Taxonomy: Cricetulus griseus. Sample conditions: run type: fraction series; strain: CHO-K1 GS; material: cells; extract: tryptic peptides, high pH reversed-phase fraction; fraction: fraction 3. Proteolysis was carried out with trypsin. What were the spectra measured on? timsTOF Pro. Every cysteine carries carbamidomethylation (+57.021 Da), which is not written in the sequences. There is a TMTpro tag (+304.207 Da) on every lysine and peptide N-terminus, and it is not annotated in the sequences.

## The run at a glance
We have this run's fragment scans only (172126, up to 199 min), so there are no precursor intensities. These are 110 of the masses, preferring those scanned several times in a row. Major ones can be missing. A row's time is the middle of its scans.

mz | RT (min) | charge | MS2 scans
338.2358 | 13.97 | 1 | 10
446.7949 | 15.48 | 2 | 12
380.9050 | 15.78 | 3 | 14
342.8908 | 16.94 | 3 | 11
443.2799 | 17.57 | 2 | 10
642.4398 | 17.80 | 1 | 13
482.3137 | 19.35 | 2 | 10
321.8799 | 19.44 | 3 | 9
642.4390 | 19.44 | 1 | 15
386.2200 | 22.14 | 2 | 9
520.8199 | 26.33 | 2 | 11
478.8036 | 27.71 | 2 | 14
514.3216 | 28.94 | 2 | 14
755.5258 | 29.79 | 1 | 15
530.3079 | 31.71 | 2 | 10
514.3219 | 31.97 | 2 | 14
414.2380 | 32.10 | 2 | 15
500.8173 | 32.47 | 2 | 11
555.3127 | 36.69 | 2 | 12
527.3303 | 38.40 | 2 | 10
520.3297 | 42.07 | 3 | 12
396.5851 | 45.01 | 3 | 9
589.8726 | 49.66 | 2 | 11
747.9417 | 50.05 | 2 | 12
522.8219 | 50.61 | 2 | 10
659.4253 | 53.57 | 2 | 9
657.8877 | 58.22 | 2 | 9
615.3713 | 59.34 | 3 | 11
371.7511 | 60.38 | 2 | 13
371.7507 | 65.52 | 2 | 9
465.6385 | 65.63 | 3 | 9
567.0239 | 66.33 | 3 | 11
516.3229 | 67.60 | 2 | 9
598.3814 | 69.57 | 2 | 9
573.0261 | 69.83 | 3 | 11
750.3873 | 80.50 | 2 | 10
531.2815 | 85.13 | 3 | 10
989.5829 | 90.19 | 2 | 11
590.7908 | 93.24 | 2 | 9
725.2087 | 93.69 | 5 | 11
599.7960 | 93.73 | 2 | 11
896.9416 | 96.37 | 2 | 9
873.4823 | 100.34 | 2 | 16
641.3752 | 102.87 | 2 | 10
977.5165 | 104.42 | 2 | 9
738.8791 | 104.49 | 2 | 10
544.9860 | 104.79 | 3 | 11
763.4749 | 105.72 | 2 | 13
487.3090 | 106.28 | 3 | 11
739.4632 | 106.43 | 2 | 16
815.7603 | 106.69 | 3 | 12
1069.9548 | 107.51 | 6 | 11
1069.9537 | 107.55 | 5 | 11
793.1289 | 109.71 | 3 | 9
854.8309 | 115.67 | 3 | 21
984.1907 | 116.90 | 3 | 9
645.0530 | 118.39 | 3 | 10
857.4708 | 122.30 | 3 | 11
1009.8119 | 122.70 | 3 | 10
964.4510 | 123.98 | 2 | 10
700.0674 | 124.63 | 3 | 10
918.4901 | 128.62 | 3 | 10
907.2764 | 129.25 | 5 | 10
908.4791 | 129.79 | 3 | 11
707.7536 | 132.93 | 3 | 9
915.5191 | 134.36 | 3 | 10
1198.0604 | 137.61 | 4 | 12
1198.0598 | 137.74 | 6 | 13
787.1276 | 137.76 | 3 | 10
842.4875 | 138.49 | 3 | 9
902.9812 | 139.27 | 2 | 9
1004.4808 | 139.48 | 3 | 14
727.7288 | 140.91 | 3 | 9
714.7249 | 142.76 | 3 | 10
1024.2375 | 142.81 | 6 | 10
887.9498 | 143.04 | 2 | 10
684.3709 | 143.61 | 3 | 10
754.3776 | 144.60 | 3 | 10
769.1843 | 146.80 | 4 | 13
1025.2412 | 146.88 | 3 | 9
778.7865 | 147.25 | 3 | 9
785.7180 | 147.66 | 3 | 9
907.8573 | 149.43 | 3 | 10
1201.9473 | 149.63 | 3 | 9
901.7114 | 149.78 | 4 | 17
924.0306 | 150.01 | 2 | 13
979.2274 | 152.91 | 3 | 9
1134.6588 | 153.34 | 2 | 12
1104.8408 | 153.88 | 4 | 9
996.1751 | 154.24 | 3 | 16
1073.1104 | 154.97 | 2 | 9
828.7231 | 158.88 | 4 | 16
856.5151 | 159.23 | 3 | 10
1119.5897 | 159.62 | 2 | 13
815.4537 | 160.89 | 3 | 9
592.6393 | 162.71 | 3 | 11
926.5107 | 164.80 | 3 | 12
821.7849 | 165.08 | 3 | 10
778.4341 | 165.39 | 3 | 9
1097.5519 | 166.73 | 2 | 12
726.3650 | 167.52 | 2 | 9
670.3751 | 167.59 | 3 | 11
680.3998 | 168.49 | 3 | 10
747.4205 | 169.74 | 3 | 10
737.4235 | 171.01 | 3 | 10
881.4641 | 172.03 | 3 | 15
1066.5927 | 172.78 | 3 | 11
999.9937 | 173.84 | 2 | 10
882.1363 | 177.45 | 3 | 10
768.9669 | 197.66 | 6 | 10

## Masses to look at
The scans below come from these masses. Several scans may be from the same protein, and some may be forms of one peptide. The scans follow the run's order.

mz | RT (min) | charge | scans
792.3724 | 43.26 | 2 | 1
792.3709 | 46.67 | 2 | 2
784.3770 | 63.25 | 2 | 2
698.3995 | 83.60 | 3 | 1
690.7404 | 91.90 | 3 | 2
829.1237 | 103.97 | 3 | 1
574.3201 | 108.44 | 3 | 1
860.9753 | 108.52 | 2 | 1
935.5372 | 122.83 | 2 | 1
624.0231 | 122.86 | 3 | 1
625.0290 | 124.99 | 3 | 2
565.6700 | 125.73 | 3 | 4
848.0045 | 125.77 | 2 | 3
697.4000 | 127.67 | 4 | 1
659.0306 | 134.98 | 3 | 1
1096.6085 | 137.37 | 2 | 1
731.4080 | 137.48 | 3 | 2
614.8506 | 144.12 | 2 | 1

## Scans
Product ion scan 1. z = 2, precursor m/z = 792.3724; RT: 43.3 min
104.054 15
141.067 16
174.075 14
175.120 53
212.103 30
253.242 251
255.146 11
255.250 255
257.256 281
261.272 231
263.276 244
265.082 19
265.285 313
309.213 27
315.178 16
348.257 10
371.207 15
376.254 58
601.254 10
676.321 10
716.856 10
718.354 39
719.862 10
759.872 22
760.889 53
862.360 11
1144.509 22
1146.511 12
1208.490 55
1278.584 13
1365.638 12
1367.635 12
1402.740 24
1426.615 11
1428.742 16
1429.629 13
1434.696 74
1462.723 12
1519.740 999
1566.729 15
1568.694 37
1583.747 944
Peptide candidates:
  APGGACM(+15.99)QNAMR | fairly confident
  APGGACMQNAM(+15.99)R | doubtful
These differ only in where the modification sits.
Protein: ADP-ribosylhydrolase ARH1 (Adprh, A0A3L7HTA8)
Fragment assignments for the leading candidate: M immonium 104.05 | y1 175.12 | a1 348.26 | b1 376.25 | y7-CH4SO 862.36 | y11 1208.49 | b10 1278.58 | precursor 1583.75

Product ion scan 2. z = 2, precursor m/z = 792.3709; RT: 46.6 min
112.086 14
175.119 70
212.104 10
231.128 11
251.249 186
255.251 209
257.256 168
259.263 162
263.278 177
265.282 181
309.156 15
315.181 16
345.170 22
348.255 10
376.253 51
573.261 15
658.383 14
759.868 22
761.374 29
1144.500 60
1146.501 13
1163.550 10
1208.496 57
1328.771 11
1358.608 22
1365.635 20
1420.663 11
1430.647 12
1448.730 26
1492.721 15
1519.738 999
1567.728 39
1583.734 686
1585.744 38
The same precursor as scan 1, but 3 min later. The peaks in common include that scan's b1, y1 and y11.
Peptide candidates:
  APGGACM(+15.99)QNAMR | tentative
  APGGACMQNAM(+15.99)R | doubtful
These differ only in where the modification sits.
Protein: ADP-ribosylhydrolase ARH1 (Adprh, A0A3L7HTA8)
Fragment assignments for the leading candidate: R-NH3 immonium 112.09 | y1 175.12 | a1 348.26 | b1 376.25 | b5 658.38 | y11-CH4SO 1144.50 | y11 1208.50 | precursor 1583.73

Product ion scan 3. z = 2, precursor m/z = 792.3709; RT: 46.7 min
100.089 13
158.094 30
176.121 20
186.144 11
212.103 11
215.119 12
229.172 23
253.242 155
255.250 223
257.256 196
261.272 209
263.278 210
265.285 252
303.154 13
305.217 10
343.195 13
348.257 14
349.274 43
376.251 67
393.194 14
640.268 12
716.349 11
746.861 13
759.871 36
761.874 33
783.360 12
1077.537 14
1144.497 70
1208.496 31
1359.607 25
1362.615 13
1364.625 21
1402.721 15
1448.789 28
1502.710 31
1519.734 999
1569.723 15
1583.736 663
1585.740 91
Peptide candidates:
  APGGACMQNAM(+15.99)R | tentative
  APGGACM(+15.99)QNAMR | doubtful
These differ only in where the modification sits.
Protein: ADP-ribosylhydrolase ARH1 (Adprh, A0A3L7HTA8), if the peptide is right
Fragment assignments for the leading candidate: y1-NH3 158.09 | intact tag 305.22 | a1 348.26 | b1 376.25 | y3 393.19 | precursor-H2O++ 783.36 | y11-CH4SO 1144.50 | y11 1208.50 | precursor 1583.74

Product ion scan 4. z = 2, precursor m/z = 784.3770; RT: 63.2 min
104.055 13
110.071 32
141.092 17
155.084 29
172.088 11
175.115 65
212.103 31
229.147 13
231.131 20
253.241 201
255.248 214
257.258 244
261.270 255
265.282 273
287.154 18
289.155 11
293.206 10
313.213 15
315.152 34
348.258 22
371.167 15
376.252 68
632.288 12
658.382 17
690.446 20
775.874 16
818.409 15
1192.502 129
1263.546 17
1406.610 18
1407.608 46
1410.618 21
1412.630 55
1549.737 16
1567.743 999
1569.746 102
Peptide candidates:
  APGGACMQNAMR | fairly confident
Protein: ADP-ribosylhydrolase ARH1 (Adprh, A0A3L7HTA8)
Fragment assignments: M immonium 104.06 | a1 348.26 | b1 376.25 | b5 658.38 | precursor-NH3++ 775.87 | b6 818.41 | y11 1192.50 | precursor 1567.74

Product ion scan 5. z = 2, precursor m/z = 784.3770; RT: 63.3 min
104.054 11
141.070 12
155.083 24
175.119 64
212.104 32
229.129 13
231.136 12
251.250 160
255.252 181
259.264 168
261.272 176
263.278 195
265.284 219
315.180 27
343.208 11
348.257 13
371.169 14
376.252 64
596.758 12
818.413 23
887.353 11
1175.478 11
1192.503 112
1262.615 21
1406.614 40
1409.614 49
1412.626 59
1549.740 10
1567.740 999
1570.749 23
The same precursor as scan 4 and at about the same time. Recurring here: scan 4's b1, b6 and y11.
Peptide candidates:
  APGGACMQNAMR | fairly confident
Protein: ADP-ribosylhydrolase ARH1 (Adprh, A0A3L7HTA8)
Fragment assignments: M immonium 104.05 | y1 175.12 | a1 348.26 | b1 376.25 | y11++ 596.76 | b6 818.41 | y11-NH3 1175.48 | y11 1192.50 | precursor 1567.74

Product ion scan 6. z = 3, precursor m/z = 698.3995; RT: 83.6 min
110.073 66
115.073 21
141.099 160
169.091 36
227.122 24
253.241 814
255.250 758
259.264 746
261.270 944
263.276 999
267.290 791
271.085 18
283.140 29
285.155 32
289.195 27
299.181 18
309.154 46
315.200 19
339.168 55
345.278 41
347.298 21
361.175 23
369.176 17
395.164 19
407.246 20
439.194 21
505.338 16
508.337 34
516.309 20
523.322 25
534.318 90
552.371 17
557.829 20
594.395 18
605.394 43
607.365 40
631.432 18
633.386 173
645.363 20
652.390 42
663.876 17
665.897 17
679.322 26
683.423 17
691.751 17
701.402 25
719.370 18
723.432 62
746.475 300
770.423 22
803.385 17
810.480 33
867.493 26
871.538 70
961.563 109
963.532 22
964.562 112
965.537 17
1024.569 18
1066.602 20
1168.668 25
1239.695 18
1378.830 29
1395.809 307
Peptide candidates:
  GATVLPANTPGSAGSGK | fairly confident
Protein: Oxysterol-binding protein (A0A8C2QMY1)
Fragment assignments: y2 508.34 | b3-H2O 516.31 | b3 534.32 | a4 605.39 | b4 633.39 | y4 652.39 | y5 723.43 | b5 746.48 | y6 810.48 | y7 867.49

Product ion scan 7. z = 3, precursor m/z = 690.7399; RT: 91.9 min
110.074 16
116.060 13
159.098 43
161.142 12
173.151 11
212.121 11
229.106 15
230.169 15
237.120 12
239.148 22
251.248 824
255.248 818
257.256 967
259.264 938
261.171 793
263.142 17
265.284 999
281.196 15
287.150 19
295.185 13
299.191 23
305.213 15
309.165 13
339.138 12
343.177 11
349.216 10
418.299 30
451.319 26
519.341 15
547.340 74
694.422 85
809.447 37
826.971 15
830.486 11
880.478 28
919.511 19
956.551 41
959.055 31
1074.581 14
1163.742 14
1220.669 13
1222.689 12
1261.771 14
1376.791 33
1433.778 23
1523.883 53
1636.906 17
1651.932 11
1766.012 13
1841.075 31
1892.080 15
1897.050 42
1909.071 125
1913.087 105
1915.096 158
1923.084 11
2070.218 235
Peptide candidates:
  LEPNKADGWK | fairly confident
Protein: ADP-ribosylhydrolase ARH1 (Adprh, A0A3L7HTA8)
Fragment assignments: intact tag 305.21 | b1 418.30 | y1 451.32 | a2 519.34 | b2 547.34 | y3 694.42 | y4 809.45 | y9++ 826.97 | y5 880.48 | b6 1261.77 | b7 1376.79 | y8 1523.88 | precursor 2070.22

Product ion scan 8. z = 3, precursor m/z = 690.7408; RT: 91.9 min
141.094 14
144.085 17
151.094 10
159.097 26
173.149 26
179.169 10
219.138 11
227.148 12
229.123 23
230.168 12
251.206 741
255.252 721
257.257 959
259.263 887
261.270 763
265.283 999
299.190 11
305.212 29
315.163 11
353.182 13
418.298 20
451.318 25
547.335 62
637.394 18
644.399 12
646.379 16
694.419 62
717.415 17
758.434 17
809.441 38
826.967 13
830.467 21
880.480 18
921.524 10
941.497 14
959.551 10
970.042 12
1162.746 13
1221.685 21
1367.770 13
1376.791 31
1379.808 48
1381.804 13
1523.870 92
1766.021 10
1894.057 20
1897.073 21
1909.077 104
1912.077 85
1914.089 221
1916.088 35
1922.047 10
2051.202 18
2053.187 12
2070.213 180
Same precursor as scan 7 and at about the same time. Recurring here: scan 7's b2, b7, y1, y3, y4, y5, y8 and y9++.
Peptide candidates:
  LEPNKADGWK | fairly confident
Protein: ADP-ribosylhydrolase ARH1 (Adprh, A0A3L7HTA8)
Fragment assignments: intact tag 305.21 | b1 418.30 | y1 451.32 | b2 547.34 | y2 637.39 | b3 644.40 | y3 694.42 | b8++ 717.42 | b4 758.43 | y4 809.44 | y9++ 826.97 | y5 880.48 | b7 1376.79 | y8 1523.87 | precursor 2070.21

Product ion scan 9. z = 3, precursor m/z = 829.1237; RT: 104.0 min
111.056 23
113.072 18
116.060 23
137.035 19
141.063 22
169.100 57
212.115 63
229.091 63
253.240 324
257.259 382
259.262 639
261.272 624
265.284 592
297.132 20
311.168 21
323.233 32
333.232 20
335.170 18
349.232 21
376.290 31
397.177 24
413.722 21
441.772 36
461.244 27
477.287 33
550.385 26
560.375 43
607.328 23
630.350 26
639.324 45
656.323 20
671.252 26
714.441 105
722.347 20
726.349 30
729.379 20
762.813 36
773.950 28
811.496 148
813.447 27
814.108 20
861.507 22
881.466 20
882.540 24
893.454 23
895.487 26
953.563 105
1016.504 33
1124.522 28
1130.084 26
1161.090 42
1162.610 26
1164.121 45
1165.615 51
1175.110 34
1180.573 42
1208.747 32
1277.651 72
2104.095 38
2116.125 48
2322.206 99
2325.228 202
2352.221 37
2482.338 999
Peptide candidates:
  VVGPGPAAIAAPGGGGAGPPAVGGGGGR | fairly confident
Protein: Oxysterol-binding protein (A0A8C2QMY1)
Fragment assignments: a1 376.29 | b3 560.38 | y17++ 639.32 | b5 714.44 | b6 811.50 | y11 881.47 | b7 882.54 | b8 953.56 | y16 1180.57 | b11 1208.75 | y17 1277.65

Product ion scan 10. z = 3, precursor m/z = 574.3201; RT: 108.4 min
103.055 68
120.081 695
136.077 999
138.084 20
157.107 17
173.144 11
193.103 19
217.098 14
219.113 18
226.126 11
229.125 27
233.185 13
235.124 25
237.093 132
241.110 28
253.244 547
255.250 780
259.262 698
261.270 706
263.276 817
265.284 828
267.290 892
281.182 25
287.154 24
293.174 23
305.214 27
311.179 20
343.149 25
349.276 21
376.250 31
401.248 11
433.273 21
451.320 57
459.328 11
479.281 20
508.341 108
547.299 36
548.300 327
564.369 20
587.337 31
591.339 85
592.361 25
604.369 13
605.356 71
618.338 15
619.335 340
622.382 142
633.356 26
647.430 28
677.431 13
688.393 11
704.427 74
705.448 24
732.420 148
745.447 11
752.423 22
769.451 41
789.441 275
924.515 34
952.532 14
Peptide candidates:
  AGDALGYFNGK | confident
Protein: ADP-ribosylhydrolase ARH1 (Adprh, A0A3L7HTA8)
Fragment assignments: F immonium 120.08 | Y immonium 136.08 | intact tag 305.21 | b1 376.25 | b2 433.27 | y1 451.32 | y2 508.34 | b3 548.30 | y8++ 587.34 | a4 591.34 | y3-H2O 604.37 | y3-NH3 605.36 | b4 619.34 | y3 622.38 | a5 704.43 | b5 732.42 | y4-NH3 752.42 | y4 769.45 | b6 789.44

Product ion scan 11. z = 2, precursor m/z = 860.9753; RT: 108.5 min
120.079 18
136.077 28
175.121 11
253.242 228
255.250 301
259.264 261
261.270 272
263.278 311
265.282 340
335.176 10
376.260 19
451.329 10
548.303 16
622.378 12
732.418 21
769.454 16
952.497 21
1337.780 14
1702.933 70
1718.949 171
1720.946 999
Same neutral mass as scan 10, at another charge and at about the same time. Shared peaks include that scan's b3, b5, y3 and y4.
Peptide candidates:
  AGDALGYFNGK | fairly confident
Protein: ADP-ribosylhydrolase ARH1 (Adprh, A0A3L7HTA8)
Fragment assignments: F immonium 120.08 | Y immonium 136.08 | b3 548.30 | y3 622.38 | b5 732.42 | y4 769.45 | b7 952.50 | precursor 1720.95

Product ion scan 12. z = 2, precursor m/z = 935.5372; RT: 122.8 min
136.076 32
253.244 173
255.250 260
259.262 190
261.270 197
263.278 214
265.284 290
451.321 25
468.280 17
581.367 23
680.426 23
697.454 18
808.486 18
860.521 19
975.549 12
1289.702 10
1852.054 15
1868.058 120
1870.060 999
Peptide candidates:
  YIVQSDYFVK | fairly confident
Protein: ADP-ribosylhydrolase ARH1 (Adprh, A0A3L7HTA8)
Fragment assignments: Y immonium 136.08 | y1 451.32 | b1 468.28 | b2 581.37 | b3 680.43 | y3 697.45 | b4 808.49 | y4 860.52 | y5 975.55 | y8 1289.70 | precursor 1870.06

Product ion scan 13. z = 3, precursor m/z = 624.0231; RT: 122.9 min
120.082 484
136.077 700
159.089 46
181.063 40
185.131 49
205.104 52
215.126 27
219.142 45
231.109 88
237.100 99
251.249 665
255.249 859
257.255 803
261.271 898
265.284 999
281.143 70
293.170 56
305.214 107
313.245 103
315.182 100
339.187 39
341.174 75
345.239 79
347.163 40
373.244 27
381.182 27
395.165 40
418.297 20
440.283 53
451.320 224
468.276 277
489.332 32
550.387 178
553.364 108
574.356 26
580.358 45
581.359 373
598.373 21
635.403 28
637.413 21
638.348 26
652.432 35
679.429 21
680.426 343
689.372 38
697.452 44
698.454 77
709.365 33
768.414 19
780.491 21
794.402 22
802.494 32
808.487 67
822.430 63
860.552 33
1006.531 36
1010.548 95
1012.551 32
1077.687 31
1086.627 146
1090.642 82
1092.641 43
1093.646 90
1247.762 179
The same neutral mass as scan 12, at another charge and at about the same time. The peaks in common include that scan's b1, b2, b3, b4, y1 and y3.
Peptide candidates:
  YIVQSDYFVK | confident
Protein: ADP-ribosylhydrolase ARH1 (Adprh, A0A3L7HTA8)
Fragment assignments: F immonium 120.08 | Y immonium 136.08 | intact tag 305.21 | a1 440.28 | y1 451.32 | b1 468.28 | y2 550.39 | a2 553.36 | b2 581.36 | a3 652.43 | b3 680.43 | y3 697.45 | a4 780.49 | b4 808.49 | b6 1010.55

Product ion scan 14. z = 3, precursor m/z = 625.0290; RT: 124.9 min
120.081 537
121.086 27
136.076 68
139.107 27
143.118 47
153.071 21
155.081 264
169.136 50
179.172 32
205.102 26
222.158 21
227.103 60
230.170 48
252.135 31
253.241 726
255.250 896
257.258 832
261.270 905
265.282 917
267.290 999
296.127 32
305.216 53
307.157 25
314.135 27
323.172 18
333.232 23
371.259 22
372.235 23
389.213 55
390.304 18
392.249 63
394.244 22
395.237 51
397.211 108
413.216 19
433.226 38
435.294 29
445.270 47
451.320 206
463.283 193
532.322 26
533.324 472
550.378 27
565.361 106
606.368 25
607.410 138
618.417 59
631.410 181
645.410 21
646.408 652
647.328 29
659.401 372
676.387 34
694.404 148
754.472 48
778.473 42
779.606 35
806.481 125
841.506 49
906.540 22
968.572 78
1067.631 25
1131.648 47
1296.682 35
Peptide candidates:
  SAPVFPESFGVK | confident
Protein: ADP-ribosylhydrolase ARH1 (Adprh, A0A3L7HTA8)
Fragment assignments: F immonium 120.08 | F immonium iso1 121.09 | intact tag 305.22 | b1 392.25 | a2 435.29 | b2-H2O 445.27 | y1 451.32 | b2 463.28 | y2 550.38 | y3 607.41 | a4 631.41 | b4 659.40 | y4 754.47 | a5 778.47 | b5 806.48 | y5 841.51

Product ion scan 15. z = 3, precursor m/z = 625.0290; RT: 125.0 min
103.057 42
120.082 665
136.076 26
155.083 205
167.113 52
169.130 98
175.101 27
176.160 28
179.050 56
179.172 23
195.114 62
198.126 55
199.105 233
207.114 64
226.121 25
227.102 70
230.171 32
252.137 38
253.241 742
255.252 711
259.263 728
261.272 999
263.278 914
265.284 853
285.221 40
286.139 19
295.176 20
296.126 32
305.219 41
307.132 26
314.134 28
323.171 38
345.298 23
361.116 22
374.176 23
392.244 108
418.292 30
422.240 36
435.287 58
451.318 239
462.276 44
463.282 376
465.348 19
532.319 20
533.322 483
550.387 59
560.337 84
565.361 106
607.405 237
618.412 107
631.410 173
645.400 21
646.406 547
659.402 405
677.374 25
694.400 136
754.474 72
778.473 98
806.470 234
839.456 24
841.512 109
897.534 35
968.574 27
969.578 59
Same precursor as scan 14 and at about the same time. Recurring here: scan 14's b2, b4, b5, y1, y2, y3, y4 and y5.
Peptide candidates:
  SAPVFPESFGVK | confident
Protein: ADP-ribosylhydrolase ARH1 (Adprh, A0A3L7HTA8)
Fragment assignments: F immonium 120.08 | internal-PES 314.13 | b1 392.24 | a2 435.29 | y1 451.32 | b2 463.28 | y2 550.39 | b3 560.34 | y3 607.41 | a4 631.41 | b4 659.40 | y4 754.47 | a5 778.47 | b5 806.47 | y5 841.51
Likely co-fragmented peptide: IDIPPGAVLENK [z=3] - b2 533.32 | y2 565.36 | b3 646.41 | y3 694.40 | b6 897.53 | b7 968.57

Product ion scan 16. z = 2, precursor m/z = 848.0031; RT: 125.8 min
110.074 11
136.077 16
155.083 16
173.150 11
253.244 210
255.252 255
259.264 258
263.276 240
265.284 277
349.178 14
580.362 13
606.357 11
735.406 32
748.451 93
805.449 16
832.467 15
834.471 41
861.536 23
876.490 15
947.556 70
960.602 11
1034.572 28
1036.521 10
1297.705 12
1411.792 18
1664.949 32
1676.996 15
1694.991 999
Peptide candidates:
  GLMEVLPEAK | fairly confident
Protein: ADP-ribosylhydrolase ARH1 (Adprh, A0A3L7HTA8)
Fragment assignments: b3 606.36 | b4 735.41 | y4 748.45 | b5 834.47 | y5 861.54 | b6 947.56 | y6 960.60 | precursor 1694.99

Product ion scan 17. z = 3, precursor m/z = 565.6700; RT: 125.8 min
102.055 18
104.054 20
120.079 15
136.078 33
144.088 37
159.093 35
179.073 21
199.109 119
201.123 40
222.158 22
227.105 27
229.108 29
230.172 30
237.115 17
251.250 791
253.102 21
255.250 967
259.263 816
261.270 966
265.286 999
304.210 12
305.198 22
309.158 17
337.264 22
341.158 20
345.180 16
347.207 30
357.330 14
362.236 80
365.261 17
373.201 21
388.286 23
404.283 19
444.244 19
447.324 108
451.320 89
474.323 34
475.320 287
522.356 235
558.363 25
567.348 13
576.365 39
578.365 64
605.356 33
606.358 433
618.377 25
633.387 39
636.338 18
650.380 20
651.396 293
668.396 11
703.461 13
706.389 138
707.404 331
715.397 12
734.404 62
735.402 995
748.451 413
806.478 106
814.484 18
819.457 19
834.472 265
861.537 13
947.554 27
The same neutral mass as scan 16, at another charge and at about the same time. Recurring here: that scan's b3, b4, b5, b6, y4 and y5.
Peptide candidates:
  GLMEVLPEAK | confident
Protein: ADP-ribosylhydrolase ARH1 (Adprh, A0A3L7HTA8)
Fragment assignments: E immonium 102.06 | M immonium 104.05 | b1 362.24 | a2 447.32 | y1 451.32 | b2 475.32 | y2 522.36 | a3 578.37 | b3 606.36 | y3-H2O 633.39 | y3 651.40 | a4 707.40 | b4 735.40 | y4 748.45 | a5 806.48 | b5 834.47 | y5 861.54 | b6 947.55

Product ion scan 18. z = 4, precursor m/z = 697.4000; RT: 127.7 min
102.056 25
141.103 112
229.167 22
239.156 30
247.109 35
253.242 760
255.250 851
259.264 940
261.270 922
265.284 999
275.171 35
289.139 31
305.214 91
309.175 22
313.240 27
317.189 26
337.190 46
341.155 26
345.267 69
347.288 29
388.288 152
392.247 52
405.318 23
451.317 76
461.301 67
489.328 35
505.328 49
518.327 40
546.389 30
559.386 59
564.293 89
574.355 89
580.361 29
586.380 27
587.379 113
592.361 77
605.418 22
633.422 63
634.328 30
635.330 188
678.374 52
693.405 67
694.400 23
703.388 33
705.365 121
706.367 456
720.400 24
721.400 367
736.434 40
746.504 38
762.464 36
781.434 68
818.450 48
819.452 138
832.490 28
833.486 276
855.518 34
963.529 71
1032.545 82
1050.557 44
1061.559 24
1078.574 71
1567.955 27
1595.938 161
Peptide candidates:
  SLSELESLKLPAESNEK | confident
Protein: Oxysterol-binding protein (A0A8C2QMY1)
Fragment assignments: E immonium 102.06 | intact tag 305.21 | b1 392.25 | y1 451.32 | b2 505.33 | b3-H2O 574.36 | y2 580.36 | b3 592.36 | a4 693.41 | y3 694.40 | b4-H2O 703.39 | b4 721.40 | y4 781.43 | b6 963.53 | b7-H2O 1032.55 | b7 1050.56 | y7 1078.57 | a9 1567.96 | b9 1595.94

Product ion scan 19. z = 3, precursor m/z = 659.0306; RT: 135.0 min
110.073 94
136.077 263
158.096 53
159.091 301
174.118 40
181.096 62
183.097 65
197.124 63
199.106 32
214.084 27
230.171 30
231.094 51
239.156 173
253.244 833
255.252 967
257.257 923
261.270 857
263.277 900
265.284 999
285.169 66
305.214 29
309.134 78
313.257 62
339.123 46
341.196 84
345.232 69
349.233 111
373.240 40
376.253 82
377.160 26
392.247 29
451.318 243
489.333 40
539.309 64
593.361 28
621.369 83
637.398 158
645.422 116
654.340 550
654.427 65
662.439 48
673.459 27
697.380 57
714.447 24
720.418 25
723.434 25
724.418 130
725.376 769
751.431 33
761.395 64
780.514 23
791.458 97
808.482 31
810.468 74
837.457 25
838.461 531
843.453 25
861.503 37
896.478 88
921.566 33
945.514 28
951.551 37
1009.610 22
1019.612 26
Peptide candidates:
  AYDALLGAGDSWK | confident
Protein: ADP-ribosylhydrolase ARH1 (Adprh, A0A3L7HTA8)
Fragment assignments: Y immonium 136.08 | W immonium 159.09 | intact tag 305.21 | b1 376.25 | y1 451.32 | b2 539.31 | y2 637.40 | b3 654.34 | a4 697.38 | b4 725.38 | a5 810.47 | b5 838.46 | y5 896.48 | b6 951.55

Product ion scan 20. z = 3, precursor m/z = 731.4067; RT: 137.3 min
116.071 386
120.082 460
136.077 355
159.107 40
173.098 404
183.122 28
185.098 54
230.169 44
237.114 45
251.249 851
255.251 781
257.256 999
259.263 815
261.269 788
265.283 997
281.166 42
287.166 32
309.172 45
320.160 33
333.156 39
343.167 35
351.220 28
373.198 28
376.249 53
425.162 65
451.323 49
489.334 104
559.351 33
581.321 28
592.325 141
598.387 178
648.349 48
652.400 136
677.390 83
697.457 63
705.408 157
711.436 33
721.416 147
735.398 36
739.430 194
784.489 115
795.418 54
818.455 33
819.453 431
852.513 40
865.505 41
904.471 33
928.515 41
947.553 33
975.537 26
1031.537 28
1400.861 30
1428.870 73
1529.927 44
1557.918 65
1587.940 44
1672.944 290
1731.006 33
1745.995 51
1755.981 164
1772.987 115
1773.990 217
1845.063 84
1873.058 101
Peptide candidates:
  ALYSLGSKEDTVFGP | confident
Protein: ADP-ribosylhydrolase ARH1 (Adprh, A0A3L7HTA8)
Fragment assignments: y1 116.07 | F immonium 120.08 | Y immonium 136.08 | y3 320.16 | b1 376.25 | b2 489.33 | b3 652.40 | a4 711.44 | b4-H2O 721.42 | b4 739.43 | b5 852.51 | b12-NH3++ 928.52 | b8 1428.87 | a9 1529.93 | b9 1557.92 | b10 1672.94 | a11 1746.00 | b11-H2O 1755.98 | b11 1773.99 | a12 1845.06 | b12 1873.06

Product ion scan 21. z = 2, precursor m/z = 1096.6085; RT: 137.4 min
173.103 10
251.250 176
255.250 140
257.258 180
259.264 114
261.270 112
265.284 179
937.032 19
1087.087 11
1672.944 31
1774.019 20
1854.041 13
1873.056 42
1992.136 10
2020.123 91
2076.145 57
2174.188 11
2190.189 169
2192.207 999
Peptide candidates:
  ALYSLGSKEDTVFGP | fairly confident
Protein: ADP-ribosylhydrolase ARH1 (Adprh, A0A3L7HTA8)
Fragment assignments: b12++ 937.03 | b10 1672.94 | b12 1873.06 | a13 1992.14 | b13 2020.12 | precursor 2192.21

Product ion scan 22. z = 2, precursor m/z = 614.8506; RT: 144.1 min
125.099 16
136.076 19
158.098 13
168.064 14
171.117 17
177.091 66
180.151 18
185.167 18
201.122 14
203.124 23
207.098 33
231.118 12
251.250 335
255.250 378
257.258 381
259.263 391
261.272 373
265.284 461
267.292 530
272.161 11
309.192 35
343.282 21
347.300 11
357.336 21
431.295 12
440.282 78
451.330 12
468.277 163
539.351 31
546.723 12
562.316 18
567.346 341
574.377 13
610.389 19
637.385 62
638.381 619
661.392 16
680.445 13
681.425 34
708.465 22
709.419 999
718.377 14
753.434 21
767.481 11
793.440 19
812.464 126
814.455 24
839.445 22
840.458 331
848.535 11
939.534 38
Peptide candidates:
  YVAAMVLSA | fairly confident
Protein: ADP-ribosylhydrolase ARH1 (Adprh, A0A3L7HTA8)
Fragment assignments: Y immonium 136.08 | internal-LS 201.12 | internal-MV 231.12 | y3-H2O 272.16 | a1 440.28 | b1 468.28 | a2 539.35 | b2 567.35 | a3 610.39 | b3 638.38 | a4 681.43 | b4 709.42 | a5 812.46 | b5 840.46 | b6 939.53

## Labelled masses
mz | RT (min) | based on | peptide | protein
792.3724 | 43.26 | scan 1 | APGGACM(+15.99)QNAMR (site uncertain) | Adprh
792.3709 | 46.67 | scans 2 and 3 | APGGACM(+15.99)QNAMR (site uncertain) | Adprh
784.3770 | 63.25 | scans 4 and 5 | APGGACMQNAMR | Adprh
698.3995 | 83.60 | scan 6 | GATVLPANTPGSAGSGK | Oxysterol-binding protein (A0A8C2QMY1)
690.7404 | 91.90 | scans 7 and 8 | LEPNKADGWK | Adprh
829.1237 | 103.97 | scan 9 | VVGPGPAAIAAPGGGGAGPPAVGGGGGR | Oxysterol-binding protein (A0A8C2QMY1)
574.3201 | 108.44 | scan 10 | AGDALGYFNGK | Adprh
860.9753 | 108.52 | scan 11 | AGDALGYFNGK | Adprh
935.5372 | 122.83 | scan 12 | YIVQSDYFVK | Adprh
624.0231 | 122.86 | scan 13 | YIVQSDYFVK | Adprh
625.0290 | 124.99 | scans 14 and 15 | SAPVFPESFGVK | Adprh
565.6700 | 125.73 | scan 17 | GLMEVLPEAK | Adprh
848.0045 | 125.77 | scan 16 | GLMEVLPEAK | Adprh
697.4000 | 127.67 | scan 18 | SLSELESLKLPAESNEK | Oxysterol-binding protein (A0A8C2QMY1)
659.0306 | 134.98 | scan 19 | AYDALLGAGDSWK | Adprh
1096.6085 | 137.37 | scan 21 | ALYSLGSKEDTVFGP | Adprh
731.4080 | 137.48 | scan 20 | ALYSLGSKEDTVFGP | Adprh
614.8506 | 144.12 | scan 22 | YVAAMVLSA | Adprh

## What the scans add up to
- Scans 1, 2, 4, 5, 7, 8, 10, 11, 12, 13, 14, 15, 16, 17, 19, 20, 21 and 22: 9 peptides of ADP-ribosylhydrolase ARH1 (Adprh, A0A3L7HTA8). These scans cover residues 9-28, 103-124, 199-208, 210-219, 246-257, 283-295 and 348-362 of its 362 residues. Scan 3 may belong here too.
- Scans 6, 9 and 18: 3 peptides of Oxysterol-binding protein (A0A8C2QMY1). These scans cover residues 9-36, 236-252 and 322-338 of its 805 residues.